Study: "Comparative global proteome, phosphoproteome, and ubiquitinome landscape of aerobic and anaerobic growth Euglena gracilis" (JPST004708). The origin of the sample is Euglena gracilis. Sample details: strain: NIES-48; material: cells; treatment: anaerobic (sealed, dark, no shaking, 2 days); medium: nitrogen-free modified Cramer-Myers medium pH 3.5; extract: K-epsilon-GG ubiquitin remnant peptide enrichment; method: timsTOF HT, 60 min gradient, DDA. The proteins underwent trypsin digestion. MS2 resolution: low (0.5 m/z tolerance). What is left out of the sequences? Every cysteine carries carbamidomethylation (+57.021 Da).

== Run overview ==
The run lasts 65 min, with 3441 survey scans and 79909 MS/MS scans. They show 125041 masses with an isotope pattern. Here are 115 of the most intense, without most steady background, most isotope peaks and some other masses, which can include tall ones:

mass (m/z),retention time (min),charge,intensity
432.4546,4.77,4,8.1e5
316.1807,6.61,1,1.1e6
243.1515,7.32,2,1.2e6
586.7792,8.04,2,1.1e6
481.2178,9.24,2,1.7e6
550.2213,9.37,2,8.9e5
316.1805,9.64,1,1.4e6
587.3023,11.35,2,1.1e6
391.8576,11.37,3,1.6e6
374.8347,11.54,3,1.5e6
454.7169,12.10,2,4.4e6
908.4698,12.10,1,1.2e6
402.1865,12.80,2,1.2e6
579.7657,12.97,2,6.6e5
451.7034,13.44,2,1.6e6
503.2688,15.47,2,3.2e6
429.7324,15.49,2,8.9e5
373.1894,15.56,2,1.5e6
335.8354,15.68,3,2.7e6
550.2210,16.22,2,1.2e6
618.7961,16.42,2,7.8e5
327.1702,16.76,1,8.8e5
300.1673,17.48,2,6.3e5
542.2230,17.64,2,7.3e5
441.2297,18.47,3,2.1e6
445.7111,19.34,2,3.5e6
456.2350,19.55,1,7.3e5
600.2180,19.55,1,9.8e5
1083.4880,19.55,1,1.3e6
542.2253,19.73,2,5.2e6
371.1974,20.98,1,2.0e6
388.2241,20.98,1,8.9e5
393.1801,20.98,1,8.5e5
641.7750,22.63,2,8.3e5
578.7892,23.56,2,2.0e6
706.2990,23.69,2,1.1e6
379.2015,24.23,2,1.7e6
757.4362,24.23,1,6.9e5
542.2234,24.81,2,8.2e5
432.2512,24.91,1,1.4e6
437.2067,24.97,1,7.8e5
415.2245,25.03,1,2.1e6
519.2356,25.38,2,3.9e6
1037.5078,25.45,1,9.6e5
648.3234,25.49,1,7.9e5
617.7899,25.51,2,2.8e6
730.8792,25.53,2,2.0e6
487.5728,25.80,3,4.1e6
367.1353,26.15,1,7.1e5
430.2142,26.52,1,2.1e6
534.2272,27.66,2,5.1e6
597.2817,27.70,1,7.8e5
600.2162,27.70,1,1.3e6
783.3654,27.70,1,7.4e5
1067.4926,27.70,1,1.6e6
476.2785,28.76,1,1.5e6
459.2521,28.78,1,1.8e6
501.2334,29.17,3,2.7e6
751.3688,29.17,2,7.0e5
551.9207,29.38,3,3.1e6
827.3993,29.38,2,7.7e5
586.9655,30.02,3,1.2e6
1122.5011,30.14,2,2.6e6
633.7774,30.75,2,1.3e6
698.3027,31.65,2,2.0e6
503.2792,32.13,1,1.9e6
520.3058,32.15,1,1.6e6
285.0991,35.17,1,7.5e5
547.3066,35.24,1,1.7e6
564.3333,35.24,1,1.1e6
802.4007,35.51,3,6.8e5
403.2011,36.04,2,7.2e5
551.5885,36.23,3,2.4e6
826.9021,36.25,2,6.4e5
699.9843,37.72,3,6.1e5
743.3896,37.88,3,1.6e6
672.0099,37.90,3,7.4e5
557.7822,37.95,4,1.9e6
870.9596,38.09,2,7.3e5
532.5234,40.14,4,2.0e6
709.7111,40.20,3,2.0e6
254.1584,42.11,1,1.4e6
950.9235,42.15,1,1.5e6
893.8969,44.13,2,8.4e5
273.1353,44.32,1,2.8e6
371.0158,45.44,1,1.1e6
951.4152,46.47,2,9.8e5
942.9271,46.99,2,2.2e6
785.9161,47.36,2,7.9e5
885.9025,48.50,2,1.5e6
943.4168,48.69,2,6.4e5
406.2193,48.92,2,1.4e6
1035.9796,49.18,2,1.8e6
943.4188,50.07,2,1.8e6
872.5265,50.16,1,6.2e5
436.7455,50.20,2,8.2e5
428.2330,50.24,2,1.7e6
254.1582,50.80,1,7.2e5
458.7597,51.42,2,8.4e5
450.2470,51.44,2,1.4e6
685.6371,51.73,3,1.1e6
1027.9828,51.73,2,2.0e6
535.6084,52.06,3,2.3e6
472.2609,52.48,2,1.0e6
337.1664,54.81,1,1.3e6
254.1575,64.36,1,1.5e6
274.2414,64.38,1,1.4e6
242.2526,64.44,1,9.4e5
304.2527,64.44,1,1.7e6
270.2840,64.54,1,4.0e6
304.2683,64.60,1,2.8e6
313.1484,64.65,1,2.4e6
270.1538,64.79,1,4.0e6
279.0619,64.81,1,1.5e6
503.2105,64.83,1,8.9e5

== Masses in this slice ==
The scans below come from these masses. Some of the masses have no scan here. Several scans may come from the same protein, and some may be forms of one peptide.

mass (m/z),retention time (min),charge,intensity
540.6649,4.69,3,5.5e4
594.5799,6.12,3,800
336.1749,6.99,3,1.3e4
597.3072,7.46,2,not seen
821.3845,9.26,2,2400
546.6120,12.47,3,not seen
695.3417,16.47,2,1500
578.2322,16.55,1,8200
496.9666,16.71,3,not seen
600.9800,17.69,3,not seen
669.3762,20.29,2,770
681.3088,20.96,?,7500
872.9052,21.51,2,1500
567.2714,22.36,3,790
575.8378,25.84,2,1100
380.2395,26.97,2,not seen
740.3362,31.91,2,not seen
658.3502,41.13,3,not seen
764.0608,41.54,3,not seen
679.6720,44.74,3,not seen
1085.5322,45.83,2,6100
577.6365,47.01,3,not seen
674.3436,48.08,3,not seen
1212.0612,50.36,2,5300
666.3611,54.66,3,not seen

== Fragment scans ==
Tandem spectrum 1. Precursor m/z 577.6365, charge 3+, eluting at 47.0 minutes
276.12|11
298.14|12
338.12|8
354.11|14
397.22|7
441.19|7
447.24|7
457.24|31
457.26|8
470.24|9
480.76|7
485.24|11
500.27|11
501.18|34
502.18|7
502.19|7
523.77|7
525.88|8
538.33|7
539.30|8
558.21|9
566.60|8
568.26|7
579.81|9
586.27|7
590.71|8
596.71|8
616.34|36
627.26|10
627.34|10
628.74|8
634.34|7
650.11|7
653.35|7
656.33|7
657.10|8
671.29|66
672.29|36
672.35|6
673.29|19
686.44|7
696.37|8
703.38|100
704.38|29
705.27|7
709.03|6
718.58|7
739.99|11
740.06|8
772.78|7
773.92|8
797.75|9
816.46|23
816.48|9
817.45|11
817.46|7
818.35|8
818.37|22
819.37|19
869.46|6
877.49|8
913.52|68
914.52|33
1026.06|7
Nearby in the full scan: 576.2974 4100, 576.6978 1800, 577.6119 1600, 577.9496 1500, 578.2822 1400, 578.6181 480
Possible sequences: {"HSEFIGFPISLQVEK": "99%"}
Protein: Heat shock protein 90 (Q6WGI6, Euglena gracilis)
Identified fragments: 703.38: y6; 913.52: y8; 671.29: b6; 616.34: y5; 672.29: b6 13C; 501.18: b4; 914.52: y8 13C; 457.24: y8^2; 704.38: y6 13C; 816.46: y7; 818.37: b7; 354.11: b3; 485.24: y4-H2O; 276.12: y2; 558.21: b10^2; 797.75: y14^2; 502.18: b4 13C; 586.27: a5; 653.35: b6-H2O; 686.44: y6-NH3

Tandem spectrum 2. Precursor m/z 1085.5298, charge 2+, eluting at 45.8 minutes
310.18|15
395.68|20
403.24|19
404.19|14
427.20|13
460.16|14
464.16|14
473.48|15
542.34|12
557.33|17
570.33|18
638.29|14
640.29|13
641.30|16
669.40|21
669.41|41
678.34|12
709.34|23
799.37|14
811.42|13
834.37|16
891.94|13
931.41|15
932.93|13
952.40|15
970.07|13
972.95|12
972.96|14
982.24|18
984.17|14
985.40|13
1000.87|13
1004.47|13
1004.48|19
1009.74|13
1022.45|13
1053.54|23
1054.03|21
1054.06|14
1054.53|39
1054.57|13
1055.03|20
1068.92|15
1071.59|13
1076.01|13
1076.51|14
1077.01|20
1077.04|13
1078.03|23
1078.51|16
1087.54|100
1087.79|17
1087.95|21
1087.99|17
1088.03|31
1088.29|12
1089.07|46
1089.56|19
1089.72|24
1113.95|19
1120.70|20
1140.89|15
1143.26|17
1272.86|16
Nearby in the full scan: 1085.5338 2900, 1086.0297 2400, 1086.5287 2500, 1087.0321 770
Possible sequences: {"LPVIFVCENNQFAM[+15.9949]GTSVK": "90%"}
Protein: Pyruvate dehydrogenase E1 component subunit alpha (pdh, Q6KCM1, Euglena gracilis)
Identified fragments: 669.41: b6; 1054.53: b9-H2O; 709.34: y7; 570.33: b5; 310.18: b3; 1076.51: p-H2O^2; 638.29: y6; 811.42: b7-H2O; 542.34: a5

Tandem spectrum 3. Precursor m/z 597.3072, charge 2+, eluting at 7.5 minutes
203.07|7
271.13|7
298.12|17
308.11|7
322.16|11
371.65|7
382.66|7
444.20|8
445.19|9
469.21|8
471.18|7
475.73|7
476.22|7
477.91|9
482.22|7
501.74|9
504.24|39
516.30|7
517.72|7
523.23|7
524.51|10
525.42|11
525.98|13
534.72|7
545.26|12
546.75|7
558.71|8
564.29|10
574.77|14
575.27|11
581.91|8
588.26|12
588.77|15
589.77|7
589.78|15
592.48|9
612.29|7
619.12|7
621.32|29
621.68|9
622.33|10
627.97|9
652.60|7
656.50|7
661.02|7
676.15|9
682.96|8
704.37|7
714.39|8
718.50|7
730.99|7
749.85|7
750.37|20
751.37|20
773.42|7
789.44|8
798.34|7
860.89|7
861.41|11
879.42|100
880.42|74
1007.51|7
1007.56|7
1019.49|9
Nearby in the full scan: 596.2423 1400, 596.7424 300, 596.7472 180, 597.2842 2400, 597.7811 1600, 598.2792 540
Possible sequences: {"WKEEGK[+114.0429]FR": "99%"}
Protein: Large ribosomal subunit protein uL16 (RPL10, Q39724, Euglena gracilis)
Identified fragments: 879.42: y6; 504.24: y7^2; 621.32: y4; 750.37: y5; 298.12: b2-NH3; 545.26: a4; 588.26: p-H2O^2; 322.16: y2; 861.41: y6-H2O; 564.29: y3; 1019.49: b7; 444.20: b3; 1007.51: y7; 612.29: b5-H2O

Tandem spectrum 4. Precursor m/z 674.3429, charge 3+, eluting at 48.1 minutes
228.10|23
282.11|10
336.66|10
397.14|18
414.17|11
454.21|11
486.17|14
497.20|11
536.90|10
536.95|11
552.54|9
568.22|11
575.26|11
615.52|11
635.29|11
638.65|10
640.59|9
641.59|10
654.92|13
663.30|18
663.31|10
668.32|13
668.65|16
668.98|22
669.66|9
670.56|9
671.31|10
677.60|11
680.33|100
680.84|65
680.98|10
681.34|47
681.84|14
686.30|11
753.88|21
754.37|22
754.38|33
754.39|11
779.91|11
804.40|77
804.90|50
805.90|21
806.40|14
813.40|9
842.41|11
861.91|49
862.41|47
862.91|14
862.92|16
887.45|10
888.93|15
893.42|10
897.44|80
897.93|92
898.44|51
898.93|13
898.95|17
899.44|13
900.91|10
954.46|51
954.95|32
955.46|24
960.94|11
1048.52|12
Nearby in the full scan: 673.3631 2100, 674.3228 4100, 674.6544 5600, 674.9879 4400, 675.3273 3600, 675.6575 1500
Possible sequences: {"LNADTFPLTYHLISMER": "99%"}
Protein: Large ribosomal subunit protein uL16 (RPL10, Q39724, Euglena gracilis)
Identified fragments: 680.33: y11^2; 897.93: y15^2; 804.40: y13^2; 954.46: y16^2; 861.91: y14^2; 754.38: y12^2; 228.10: b2; 397.14: b4-NH3; 668.65: p-H2O^3; 1048.52: y8; 575.26: y9^2 or y14^3; 414.17: b4; 635.29: y5; 497.20: b5-H2O or y12-H2O^3; 536.90: y13^3; 282.11: b3-NH3

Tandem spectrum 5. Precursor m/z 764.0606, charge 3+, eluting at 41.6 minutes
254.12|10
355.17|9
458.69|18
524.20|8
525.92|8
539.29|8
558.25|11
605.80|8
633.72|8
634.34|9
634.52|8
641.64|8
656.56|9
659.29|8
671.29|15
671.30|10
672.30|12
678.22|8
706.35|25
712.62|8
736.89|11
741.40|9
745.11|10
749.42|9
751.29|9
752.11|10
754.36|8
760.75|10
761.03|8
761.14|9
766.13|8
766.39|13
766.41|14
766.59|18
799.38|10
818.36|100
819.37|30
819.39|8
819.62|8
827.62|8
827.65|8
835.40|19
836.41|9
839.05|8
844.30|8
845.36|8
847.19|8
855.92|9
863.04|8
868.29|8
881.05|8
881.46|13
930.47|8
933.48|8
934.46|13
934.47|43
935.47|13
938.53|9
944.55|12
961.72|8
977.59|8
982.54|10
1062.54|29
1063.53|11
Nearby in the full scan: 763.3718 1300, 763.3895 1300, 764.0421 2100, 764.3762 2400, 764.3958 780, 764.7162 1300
Against scan 1, this peptide measures about 559.27 Da heavier. Recurring here: that scan's b6, b7 and b10^2. Moved by the same mass, divided by the ion's charge: that scan's y2 to 835.40 (y6 here), y8^2 to 736.89 (y12^2 here).
Possible sequences: {"HSEFIGFPISLQVEK[+114.0429]TSEK": "90%", "HSEFIGFPISLQVEKTSEK[+114.0429]": "10%"}
Protein: Heat shock protein 90 (Q6WGI6, Euglena gracilis)
Identified fragments (first sequence): 818.36: b7; 934.47: y7; 819.37: b7 13C; 1062.54: y8; 706.35: y5; 835.40: y6; 671.29: b6; 935.47: y7 13C; 558.25: b10^2; 1063.53: y8 13C; 736.89: y12^2; 836.41: y6 13C; 605.80: b11-H2O^2; 839.05: y14^2

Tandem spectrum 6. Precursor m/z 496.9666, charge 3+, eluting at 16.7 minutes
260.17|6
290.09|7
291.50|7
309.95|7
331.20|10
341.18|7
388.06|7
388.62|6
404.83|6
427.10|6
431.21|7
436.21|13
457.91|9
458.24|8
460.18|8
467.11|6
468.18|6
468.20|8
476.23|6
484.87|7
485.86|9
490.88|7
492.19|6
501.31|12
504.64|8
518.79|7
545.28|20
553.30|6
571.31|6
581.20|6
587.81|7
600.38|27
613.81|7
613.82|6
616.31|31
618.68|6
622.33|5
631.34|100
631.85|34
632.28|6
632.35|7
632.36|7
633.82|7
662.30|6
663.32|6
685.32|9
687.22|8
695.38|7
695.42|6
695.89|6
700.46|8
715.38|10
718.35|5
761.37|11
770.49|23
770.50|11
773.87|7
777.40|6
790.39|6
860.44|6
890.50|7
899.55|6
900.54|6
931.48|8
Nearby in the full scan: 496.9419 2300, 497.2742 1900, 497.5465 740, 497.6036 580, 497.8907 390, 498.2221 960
Possible sequences: {"VKPQHEAVVVAALK": "99%"}
Protein: Large ribosomal subunit protein uL16 (RPL10, Q39724, Euglena gracilis)
Identified fragments: 631.34: y12^2; 600.38: y6; 770.49: y8; 436.21: b4-NH3 or b8-H2O^2; 501.31: y5; 331.20: y3; 485.86: b9-H2O^2; 518.79: y10^2; 695.38: y13^2; 790.39: b7; 899.55: y9; 260.17: y2

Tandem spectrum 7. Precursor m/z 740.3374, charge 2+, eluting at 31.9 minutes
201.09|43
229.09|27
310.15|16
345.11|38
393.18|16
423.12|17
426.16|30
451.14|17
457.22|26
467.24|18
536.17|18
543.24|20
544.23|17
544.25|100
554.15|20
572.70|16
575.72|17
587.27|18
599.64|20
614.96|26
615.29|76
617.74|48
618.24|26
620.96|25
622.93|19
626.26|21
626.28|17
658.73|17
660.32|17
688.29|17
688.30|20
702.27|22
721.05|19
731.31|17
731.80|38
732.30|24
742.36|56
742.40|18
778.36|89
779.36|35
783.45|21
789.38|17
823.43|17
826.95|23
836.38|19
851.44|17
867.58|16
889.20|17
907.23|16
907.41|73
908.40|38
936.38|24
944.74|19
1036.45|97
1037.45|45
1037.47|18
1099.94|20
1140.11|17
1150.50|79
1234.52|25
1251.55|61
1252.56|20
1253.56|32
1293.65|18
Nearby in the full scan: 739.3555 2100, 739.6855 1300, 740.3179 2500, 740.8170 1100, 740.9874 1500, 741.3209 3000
Possible sequences: {"DITNEEYASFYK": "99%"}
Protein: Heat shock protein 90 (Q6WGI6, Euglena gracilis)
Identified fragments: 544.25: y4; 1036.45: y8; 778.36: y6; 1150.50: y9; 615.29: y5; 907.41: y7; 1251.55: y10; 1037.45: y8 13C; 201.09: a2; 908.40: y7 13C; 779.36: y6 13C; 426.16: b4-H2O; 229.09: b2; 457.22: y3; 1234.52: y10-NH3; 936.38: b8; 702.27: b6; 626.26: y10^2; 1252.56: y10 13C; 731.31: p-H2O^2; 575.72: y9^2; 310.15: y2

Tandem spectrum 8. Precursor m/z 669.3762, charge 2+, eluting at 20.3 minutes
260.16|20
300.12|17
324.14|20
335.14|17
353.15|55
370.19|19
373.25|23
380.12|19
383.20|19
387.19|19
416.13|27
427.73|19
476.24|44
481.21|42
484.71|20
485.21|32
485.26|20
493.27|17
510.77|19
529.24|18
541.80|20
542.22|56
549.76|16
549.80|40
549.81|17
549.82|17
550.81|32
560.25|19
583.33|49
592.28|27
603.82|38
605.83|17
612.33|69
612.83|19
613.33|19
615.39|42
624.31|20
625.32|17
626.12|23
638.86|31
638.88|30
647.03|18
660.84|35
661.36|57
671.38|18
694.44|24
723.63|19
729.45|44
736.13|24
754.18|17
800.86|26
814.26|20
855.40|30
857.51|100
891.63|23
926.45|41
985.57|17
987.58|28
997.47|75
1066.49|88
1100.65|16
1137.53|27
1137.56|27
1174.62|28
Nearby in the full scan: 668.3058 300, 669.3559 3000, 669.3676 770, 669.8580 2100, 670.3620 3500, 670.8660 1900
Possible sequences: {"[-17.0265]-QQLQQNK[+114.0429]ILK": "98%"}
Protein: Heat shock protein 90 (Q6WGI6, Euglena gracilis)
Identified fragments: 857.51: y6; 661.36: p-NH3^2; 353.15: b3; 729.45: y5; 615.39: y4; 481.21: b4; 549.80: y8^2; 1174.62: b9-NH3; 592.28: b5-NH3; 373.25: y3; 260.16: y2; 493.27: y7^2; 985.57: y7; 335.14: b3-H2O

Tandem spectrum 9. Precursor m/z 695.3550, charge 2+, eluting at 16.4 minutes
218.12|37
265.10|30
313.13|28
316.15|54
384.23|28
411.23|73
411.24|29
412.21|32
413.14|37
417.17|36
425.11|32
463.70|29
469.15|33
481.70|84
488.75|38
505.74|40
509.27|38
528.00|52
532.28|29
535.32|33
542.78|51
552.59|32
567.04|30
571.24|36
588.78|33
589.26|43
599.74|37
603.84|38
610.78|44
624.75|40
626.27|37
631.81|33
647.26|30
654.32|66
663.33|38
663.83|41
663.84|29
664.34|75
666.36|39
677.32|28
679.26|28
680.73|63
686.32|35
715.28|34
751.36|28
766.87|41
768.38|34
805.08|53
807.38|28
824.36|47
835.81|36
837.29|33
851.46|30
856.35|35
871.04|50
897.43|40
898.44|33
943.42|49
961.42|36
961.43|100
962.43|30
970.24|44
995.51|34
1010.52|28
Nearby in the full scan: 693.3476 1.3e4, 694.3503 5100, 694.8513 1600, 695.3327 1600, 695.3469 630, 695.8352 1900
Possible sequences: {"TLTIHDSGIGM[+15.9949]TK": "60%", "something unlisted": "40%"}
Protein: Heat shock protein 90 (Q6WGI6, Euglena gracilis), if the peptide is right
Identified fragments: 961.43: y9; 411.23: b4-H2O; 316.15: b3; 824.36: y8; 686.32: p-H2O^2; 768.38: b7; 995.51: b10; 962.43: y9 13C; 807.38: b8-H2O or y8-NH3

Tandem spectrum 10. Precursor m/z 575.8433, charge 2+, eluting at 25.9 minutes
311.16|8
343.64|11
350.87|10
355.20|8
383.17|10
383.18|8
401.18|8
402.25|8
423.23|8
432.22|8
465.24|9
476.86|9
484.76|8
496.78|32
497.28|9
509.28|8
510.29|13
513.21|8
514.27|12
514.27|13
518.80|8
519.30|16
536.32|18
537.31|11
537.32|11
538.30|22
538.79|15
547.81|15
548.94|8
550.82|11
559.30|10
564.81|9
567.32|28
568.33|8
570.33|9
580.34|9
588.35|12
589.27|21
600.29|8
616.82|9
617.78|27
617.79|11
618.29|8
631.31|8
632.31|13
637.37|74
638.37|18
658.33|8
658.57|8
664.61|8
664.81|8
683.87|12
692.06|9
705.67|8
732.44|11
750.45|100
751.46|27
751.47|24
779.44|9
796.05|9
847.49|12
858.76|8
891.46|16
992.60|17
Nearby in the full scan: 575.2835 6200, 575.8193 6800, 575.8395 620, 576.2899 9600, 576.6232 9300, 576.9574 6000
Possible sequences: {"GTK[+114.0429]LTLYLK": "99%"}
Protein: Heat shock protein 90 (Q6WGI6, Euglena gracilis)
Identified fragments: 750.45: y6; 637.37: y5; 496.78: y7^2; 751.46: y6 13C; 638.37: y5 13C; 536.32: y4; 992.60: y7; 519.30: y4-NH3; 891.46: b7; 514.27: b4; 732.44: y6-H2O; 383.17: b3-H2O; 401.18: b3; 423.23: y3

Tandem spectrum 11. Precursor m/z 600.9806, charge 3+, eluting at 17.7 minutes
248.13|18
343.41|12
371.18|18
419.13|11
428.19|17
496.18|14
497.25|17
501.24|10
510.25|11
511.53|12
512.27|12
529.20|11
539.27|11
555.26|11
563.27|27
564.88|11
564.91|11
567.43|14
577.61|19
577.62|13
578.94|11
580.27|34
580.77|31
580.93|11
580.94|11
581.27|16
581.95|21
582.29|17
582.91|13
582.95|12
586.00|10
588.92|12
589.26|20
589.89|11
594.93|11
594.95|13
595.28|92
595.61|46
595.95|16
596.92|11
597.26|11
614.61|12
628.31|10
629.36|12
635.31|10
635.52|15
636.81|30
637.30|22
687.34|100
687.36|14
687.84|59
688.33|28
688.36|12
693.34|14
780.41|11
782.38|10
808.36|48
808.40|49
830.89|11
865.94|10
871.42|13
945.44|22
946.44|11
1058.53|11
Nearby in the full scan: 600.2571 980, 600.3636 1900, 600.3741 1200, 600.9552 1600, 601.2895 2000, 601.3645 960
Possible sequences: {"ANK[+114.0429]TLTIHDSGIGMTK": "99%"}
Protein: Heat shock protein 90 (Q6WGI6, Euglena gracilis)
Identified fragments: 687.34: y13^2; 595.28: p-H2O^3; 808.36: y8 or y14^2; 580.27: y11^2; 636.81: y12^2; 945.44: y9; 589.26: y6-NH3 or b10-H2O^2; 248.13: y2; 497.25: b8^2; 428.19: b3; 693.34: y7; 512.27: b4-NH3; 555.26: b9^2; 529.20: b4; 946.44: y9 13C; 1058.53: y10; 865.94: y15^2; 501.24: a4

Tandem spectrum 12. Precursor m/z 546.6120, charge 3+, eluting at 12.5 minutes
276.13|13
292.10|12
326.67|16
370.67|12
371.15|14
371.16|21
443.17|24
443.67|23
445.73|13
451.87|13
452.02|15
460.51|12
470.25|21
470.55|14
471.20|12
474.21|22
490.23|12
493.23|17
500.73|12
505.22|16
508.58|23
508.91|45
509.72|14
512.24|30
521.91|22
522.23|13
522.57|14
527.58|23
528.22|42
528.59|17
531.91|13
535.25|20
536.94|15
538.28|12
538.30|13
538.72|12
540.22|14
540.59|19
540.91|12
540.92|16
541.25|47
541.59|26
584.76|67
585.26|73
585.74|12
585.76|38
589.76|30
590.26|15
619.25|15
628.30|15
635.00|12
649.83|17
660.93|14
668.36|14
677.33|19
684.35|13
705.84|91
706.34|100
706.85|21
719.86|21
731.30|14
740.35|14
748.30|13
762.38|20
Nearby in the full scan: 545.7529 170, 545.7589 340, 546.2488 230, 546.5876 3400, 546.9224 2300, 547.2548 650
Possible sequences: {"NLK[+114.0429]LGIHEDSQNR": "98%"}
Protein: Heat shock protein 90 (Q6WGI6, Euglena gracilis)
Identified fragments: 706.34: y11^2; 585.26: y10^2; 508.91: y12^3; 528.22: y9^2; 443.17: y7^2; 470.25: b3; 762.38: y12^2; 619.25: y5; 748.30: y6; 445.73: b7^2

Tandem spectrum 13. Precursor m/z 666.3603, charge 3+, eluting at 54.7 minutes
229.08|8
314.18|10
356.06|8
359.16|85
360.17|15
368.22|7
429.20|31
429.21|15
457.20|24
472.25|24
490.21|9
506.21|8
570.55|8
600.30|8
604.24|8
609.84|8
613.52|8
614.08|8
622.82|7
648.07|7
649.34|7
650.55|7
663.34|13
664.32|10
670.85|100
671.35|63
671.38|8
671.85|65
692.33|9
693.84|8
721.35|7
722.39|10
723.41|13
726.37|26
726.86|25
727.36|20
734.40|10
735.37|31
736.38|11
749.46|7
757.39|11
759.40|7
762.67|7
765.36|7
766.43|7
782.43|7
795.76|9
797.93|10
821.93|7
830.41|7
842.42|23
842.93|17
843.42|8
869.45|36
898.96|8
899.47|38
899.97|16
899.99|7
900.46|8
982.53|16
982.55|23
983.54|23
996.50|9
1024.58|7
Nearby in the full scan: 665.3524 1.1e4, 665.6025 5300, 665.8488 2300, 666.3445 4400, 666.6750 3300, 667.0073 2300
Possible sequences: {"SILDVEPNFFIHIIPDK": "99%"}
Protein: Heat shock protein 90 (Q6WGI6, Euglena gracilis)
Identified fragments: 670.85: y11^2; 359.16: y3; 899.47: y15^2; 735.37: y12^2; 429.20: b4; 726.37: a7 or y12-H2O^2; 472.25: y4; 982.55: y8; 842.42: y14^2; 360.17: y3 13C; 314.18: b3; 722.39: y6; 622.82: y10^2

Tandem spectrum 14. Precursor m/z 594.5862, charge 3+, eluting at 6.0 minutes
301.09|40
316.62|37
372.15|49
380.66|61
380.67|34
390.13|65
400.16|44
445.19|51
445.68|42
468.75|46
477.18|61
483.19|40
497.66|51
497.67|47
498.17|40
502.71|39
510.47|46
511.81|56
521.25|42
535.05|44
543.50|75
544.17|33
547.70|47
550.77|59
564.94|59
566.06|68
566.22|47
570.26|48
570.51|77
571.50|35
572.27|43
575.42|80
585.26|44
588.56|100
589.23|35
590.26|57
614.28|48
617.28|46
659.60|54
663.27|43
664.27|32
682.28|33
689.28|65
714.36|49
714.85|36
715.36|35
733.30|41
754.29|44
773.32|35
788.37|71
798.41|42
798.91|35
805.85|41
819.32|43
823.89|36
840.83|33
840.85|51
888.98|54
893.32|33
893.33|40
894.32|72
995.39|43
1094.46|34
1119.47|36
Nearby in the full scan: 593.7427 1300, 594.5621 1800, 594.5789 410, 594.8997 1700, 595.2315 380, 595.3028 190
Possible sequences: {"TSEK[+114.0429]EVTDDEEEEK": "99%"}
Protein: Heat shock protein 90 (Q6WGI6, Euglena gracilis)
Identified fragments: 788.37: b6; 689.28: b5 or b11^2; 445.19: b7^2; 497.66: y8^2; 840.85: y13^2; 663.27: y5; 893.33: y7; 502.71: b8^2; 1119.47: b9

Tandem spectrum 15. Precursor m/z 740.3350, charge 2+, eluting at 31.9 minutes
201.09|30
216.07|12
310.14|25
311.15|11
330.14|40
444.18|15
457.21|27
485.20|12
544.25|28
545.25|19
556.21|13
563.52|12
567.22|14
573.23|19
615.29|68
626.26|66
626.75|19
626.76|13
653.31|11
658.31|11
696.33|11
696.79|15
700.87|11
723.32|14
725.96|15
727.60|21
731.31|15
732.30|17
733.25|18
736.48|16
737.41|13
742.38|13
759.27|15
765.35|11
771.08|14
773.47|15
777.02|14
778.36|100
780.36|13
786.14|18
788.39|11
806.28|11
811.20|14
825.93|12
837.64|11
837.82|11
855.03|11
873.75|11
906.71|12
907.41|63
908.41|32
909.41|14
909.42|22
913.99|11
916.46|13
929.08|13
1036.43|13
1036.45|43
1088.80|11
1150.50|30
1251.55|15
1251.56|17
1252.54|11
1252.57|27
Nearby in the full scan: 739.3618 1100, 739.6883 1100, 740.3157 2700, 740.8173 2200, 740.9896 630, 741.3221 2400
The same precursor as scan 7 and at about the same time. The peaks in common include that scan's y4, y5, y6, y7, y8, y9, y10 and y10^2.
Possible sequences: {"DITNEEYASFYK": "99%"}
Protein: Heat shock protein 90 (Q6WGI6, Euglena gracilis)
Identified fragments: 778.36: y6; 615.29: y5; 626.26: y10^2; 907.41: y7; 1036.45: y8; 330.14: b3; 908.41: y7 13C; 1150.50: y9; 201.09: a2; 544.25: y4; 457.21: y3; 310.14: y2; 573.23: b5; 1251.56: y10; 731.31: p-H2O^2; 444.18: b4; 556.21: b5-NH3; 1252.54: y10 13C

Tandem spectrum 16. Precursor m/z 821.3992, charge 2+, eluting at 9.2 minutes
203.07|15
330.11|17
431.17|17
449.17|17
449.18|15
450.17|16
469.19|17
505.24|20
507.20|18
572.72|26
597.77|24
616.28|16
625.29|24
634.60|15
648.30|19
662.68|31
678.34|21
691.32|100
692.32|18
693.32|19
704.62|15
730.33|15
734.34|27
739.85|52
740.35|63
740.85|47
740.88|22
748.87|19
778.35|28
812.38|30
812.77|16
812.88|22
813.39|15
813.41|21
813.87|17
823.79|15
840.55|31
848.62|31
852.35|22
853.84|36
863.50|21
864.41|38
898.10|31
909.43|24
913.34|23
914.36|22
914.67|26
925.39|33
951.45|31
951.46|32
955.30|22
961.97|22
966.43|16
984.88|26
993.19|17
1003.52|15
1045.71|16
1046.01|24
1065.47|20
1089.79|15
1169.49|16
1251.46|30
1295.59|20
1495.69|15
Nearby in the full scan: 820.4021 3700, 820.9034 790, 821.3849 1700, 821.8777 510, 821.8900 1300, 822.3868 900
Possible sequences: {"YPSTK[+114.0429]SGEETTSLK": "70%", "YPSTKSGEETTSLK[+114.0429]": "30%"}
Protein: Heat shock protein 90 (Q6WGI6, Euglena gracilis)
Identified fragments (first sequence): 691.32: b5; 740.35: y13^2; 864.41: y8; 951.46: y9; 812.38: p-H2O^2; 778.35: b6; 597.77: b10^2 or y10^2; 678.34: y6; 1295.59: b11; 1065.47: a9; 648.30: b11^2 or y11^2; 692.32: b5 13C; 431.17: b4-H2O; 449.17: b4; 330.11: b3-H2O; 1495.69: b13

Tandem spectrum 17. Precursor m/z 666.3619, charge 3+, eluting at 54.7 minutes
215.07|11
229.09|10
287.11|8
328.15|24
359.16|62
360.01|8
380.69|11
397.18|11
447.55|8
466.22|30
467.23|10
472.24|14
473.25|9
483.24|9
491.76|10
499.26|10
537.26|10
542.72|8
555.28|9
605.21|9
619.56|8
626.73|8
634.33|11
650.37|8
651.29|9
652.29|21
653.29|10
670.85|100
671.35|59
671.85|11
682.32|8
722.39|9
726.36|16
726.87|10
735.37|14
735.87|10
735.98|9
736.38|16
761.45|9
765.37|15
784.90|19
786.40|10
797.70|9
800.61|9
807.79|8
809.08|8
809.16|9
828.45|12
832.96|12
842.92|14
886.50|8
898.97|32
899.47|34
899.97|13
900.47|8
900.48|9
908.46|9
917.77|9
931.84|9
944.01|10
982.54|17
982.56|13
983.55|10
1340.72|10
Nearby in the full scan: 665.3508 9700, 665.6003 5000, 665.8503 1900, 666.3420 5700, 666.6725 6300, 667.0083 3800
The same precursor as scan 13 and at about the same time. The peaks in common include that scan's y3, y4, y6, y8, y11^2, y12^2, y14^2 and y15^2.
Possible sequences: {"SILDVEPNFFIHIIPDK": "99%"}
Protein: Heat shock protein 90 (Q6WGI6, Euglena gracilis)
Identified fragments: 670.85: y11^2; 359.16: y3; 899.47: y15^2; 784.90: y13^2; 982.54: y8; 726.36: a7 or y12-H2O^2; 736.38: b7-H2O; 842.92: y14^2; 472.24: y4; 735.37: y12^2; 491.76: y8^2; 499.26: b9-H2O^2; 1340.72: y11; 722.39: y6; 360.01: y3 13C; 447.55: y11^3

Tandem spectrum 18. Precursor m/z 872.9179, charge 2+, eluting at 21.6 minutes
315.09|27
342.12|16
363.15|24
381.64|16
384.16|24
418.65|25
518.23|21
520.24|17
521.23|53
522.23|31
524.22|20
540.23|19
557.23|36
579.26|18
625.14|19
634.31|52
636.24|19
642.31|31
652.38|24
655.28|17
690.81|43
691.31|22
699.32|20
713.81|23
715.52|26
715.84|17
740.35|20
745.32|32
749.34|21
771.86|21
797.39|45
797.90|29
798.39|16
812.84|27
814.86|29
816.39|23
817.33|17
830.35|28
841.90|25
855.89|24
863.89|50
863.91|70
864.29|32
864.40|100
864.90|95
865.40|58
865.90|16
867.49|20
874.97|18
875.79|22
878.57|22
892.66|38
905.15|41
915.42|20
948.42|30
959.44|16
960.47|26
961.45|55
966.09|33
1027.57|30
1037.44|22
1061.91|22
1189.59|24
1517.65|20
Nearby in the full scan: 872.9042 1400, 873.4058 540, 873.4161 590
Possible sequences: {"EGQK[+114.0429]DIYYITGESK": "99%"}
Protein: Heat shock protein 90 (Q6WGI6, Euglena gracilis)
Identified fragments: 864.90: p-NH3^2; 863.91: p-H2O^2; 521.23: y5; 634.31: y6; 797.39: y7; 557.23: b4; 948.42: b7; 315.09: b3; 960.47: y8; 363.15: y3; 540.23: b4-NH3; 715.84: y11^2; 655.28: b5-NH3

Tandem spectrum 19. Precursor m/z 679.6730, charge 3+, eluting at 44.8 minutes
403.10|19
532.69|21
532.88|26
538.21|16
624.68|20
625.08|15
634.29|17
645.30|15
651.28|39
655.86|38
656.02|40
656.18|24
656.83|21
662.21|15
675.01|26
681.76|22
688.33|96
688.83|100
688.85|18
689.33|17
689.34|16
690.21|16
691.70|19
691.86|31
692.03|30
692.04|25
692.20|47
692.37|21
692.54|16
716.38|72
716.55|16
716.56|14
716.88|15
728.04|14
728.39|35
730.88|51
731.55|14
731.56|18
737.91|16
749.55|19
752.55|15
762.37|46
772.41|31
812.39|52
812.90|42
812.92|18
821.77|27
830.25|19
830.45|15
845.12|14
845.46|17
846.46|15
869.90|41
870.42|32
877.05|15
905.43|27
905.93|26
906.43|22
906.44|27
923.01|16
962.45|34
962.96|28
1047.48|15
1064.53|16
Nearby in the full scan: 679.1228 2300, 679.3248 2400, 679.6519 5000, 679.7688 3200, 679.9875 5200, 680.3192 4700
Compared with scan 4, this peptide measures about 15.99 Da heavier. Shifted by that mass, divided by the ion's charge: scan 4's y5 to 651.28, y8 to 1064.53, y12^2 to 762.37, y13^2 to 812.39, y14^2 to 869.90.
Possible sequences: {"LNADTFPLTYHLISM[+15.9949]ER": "99%"}
Protein: Large ribosomal subunit protein uL16 (RPL10, Q39724, Euglena gracilis)
Identified fragments: 688.83: y11^2; 812.39: y13^2; 762.37: y12^2; 869.90: y14^2; 651.28: y5; 962.45: y16^2; 905.43: y15^2; 532.88: y8^2; 634.29: y5-NH3 or a6; 538.21: y4; 1064.53: y8; 645.30: b6-NH3; 662.21: b6

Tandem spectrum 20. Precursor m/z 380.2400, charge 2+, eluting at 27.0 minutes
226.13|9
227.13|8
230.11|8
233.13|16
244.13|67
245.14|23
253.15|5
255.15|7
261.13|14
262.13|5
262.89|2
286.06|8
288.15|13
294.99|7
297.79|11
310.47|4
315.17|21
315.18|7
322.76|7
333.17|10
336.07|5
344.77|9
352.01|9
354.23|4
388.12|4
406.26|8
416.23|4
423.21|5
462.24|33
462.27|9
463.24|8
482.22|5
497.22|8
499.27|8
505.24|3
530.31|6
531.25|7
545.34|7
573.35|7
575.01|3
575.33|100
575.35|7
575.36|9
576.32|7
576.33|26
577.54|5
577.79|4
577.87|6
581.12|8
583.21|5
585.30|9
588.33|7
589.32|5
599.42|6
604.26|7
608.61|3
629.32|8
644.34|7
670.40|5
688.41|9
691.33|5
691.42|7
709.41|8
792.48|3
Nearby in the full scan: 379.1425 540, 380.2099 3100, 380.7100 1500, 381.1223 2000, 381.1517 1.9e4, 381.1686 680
Possible sequences: {"AILFAPK": "99%"}
Protein: a variant or close relative of Heat shock protein 90 (Q6WGI6, Euglena gracilis)
Identified fragments: 575.33: y5; 244.13: y2; 462.24: y4; 315.17: y3; 288.15: y5^2; 688.41: y6; 344.77: y6^2; 226.13: y2-H2O; 585.30: a6

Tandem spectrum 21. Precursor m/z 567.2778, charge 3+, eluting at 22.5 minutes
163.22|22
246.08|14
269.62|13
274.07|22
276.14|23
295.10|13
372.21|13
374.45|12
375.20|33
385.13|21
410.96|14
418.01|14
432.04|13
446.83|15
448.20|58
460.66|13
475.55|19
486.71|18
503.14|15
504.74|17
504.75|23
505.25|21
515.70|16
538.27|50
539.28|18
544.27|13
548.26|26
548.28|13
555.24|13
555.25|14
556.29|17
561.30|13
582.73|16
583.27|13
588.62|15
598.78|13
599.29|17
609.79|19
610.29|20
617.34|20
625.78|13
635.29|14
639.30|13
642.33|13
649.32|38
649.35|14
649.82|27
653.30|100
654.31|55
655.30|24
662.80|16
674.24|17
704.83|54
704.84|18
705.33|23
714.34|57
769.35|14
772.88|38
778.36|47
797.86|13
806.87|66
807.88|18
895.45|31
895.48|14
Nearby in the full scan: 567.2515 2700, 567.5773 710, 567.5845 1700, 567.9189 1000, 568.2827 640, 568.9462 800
Possible sequences: {"SGEETTSLK[+114.0429]DYVTR": "99%"}
Protein: Heat shock protein 90 (Q6WGI6, Euglena gracilis)
Identified fragments: 653.30: y5; 806.87: y13^2; 448.20: y6^2; 714.34: y11^2; 654.31: y5 13C; 538.27: y4; 778.36: y12^2; 649.32: y10^2; 375.20: y3; 895.45: y6; 548.26: y8^2; 504.75: y7^2; 276.14: y2; 274.07: b3; 385.13: b4-H2O; 539.28: y4 13C; 674.24: b7-H2O; 599.29: y9^2; 246.08: a3; 635.29: y5-H2O; 561.30: p-H2O^3

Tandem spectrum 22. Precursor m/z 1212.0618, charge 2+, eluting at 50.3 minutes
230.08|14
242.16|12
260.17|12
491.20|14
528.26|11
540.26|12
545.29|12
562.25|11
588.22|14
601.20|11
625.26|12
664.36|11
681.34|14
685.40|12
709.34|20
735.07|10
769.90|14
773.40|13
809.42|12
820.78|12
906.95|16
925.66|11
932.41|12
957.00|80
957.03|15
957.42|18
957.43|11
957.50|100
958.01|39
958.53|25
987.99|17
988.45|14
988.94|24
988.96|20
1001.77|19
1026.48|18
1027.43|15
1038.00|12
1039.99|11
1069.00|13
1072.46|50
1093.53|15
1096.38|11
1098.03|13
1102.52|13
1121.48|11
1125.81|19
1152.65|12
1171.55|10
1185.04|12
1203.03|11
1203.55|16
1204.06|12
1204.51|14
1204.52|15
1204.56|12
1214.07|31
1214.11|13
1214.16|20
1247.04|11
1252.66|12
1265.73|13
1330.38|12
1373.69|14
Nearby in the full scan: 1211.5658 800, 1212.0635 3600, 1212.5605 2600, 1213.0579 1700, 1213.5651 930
Possible sequences: {"GYEVLFM[+15.9949]TDPIDEYAM[+15.9949]QQLK": "90%"}
Protein: a variant or close relative of Heat shock protein 90 (Q6WGI6, Euglena gracilis)
Identified fragments: 957.50: b8; 1072.46: b9; 709.34: b6; 1026.48: y8; 987.99: y16^2; 1027.43: y8 13C; 681.34: a6; 260.17: y2; 242.16: y2-H2O; 562.25: b5; 1203.03: p-H2O^2

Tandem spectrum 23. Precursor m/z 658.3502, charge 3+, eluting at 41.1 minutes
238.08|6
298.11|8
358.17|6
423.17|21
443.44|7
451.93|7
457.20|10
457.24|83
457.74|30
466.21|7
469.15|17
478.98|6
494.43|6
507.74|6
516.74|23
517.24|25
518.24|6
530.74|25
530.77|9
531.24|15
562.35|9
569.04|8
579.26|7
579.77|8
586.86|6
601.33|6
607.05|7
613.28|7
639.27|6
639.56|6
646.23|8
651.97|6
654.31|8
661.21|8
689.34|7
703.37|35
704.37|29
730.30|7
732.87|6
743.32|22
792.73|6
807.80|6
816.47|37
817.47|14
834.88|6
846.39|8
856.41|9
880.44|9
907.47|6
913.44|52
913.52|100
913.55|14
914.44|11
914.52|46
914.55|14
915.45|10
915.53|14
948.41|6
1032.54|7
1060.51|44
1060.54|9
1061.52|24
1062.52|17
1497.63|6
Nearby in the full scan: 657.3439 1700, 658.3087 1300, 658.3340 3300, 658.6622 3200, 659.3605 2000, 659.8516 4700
Compared with scan 1, the neutral mass is about 242.14 Da heavier. Shared peaks include that scan's y6, y7 and y8. Moved by the same mass: scan 1's b4 to 743.32 (b5 here).
Possible sequences: {"K[+114.0429]HSEFIGFPISLQVEK": "99%"}
Protein: Heat shock protein 90 (Q6WGI6, Euglena gracilis)
Identified fragments: 913.52: y8; 1060.51: b8 or y9; 816.47: y7; 703.37: y6; 530.74: b8^2 or y9^2; 743.32: b5; 817.47: y7 13C; 457.20: b7^2 or y8^2; 856.41: b6; 579.77: b9^2; 689.34: y12^2; 358.17: y3-NH3

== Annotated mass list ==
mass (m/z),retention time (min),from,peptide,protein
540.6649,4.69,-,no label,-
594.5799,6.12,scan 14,TSEK[+114.0429]EVTDDEEEEK,Heat shock protein 90 (Q6WGI6)
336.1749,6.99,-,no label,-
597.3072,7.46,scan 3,WKEEGK[+114.0429]FR,RPL10
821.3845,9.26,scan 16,YPSTK[+114.0429]SGEETTSLK (site uncertain),Heat shock protein 90 (Q6WGI6)
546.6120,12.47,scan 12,NLK[+114.0429]LGIHEDSQNR,Heat shock protein 90 (Q6WGI6)
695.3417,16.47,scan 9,TLTIHDSGIGM[+15.9949]TK (uncertain),"Heat shock protein 90 (Q6WGI6), if the peptide is right"
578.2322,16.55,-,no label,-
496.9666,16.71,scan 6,VKPQHEAVVVAALK,RPL10
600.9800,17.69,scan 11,ANK[+114.0429]TLTIHDSGIGMTK,Heat shock protein 90 (Q6WGI6)
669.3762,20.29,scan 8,[-17.0265]-QQLQQNK[+114.0429]ILK,Heat shock protein 90 (Q6WGI6)
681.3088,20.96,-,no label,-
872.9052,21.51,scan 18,EGQK[+114.0429]DIYYITGESK,Heat shock protein 90 (Q6WGI6)
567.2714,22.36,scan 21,SGEETTSLK[+114.0429]DYVTR,Heat shock protein 90 (Q6WGI6)
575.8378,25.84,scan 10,GTK[+114.0429]LTLYLK,Heat shock protein 90 (Q6WGI6)
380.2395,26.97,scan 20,AILFAPK,a variant or close relative of Heat shock protein 90 (Q6WGI6)
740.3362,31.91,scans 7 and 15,DITNEEYASFYK,Heat shock protein 90 (Q6WGI6)
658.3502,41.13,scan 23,K[+114.0429]HSEFIGFPISLQVEK,Heat shock protein 90 (Q6WGI6)
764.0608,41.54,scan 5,HSEFIGFPISLQVEK[+114.0429]TSEK (site uncertain),Heat shock protein 90 (Q6WGI6)
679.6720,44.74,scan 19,LNADTFPLTYHLISM[+15.9949]ER,RPL10
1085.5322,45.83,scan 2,LPVIFVCENNQFAM[+15.9949]GTSVK,pdh
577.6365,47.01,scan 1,HSEFIGFPISLQVEK,Heat shock protein 90 (Q6WGI6)
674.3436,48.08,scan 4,LNADTFPLTYHLISMER,RPL10
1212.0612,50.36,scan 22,GYEVLFM[+15.9949]TDPIDEYAM[+15.9949]QQLK,a variant or close relative of Heat shock protein 90 (Q6WGI6)
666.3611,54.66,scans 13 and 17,SILDVEPNFFIHIIPDK,Heat shock protein 90 (Q6WGI6)

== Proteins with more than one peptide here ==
- Scans 1, 5, 7, 8, 10, 11, 12, 13, 14, 15, 16, 17, 18, 20, 21, 22 and 23: 15 peptides of Heat shock protein 90 (Q6WGI6, Euglena gracilis) or of its close relatives. Scan 9 may belong here too.
- Scans 3, 4, 6 and 19: 3 peptides of Large ribosomal subunit protein uL16 (RPL10, Q39724, Euglena gracilis). These scans cover residues 41-57, 140-153 and 184-191 of its 215 residues.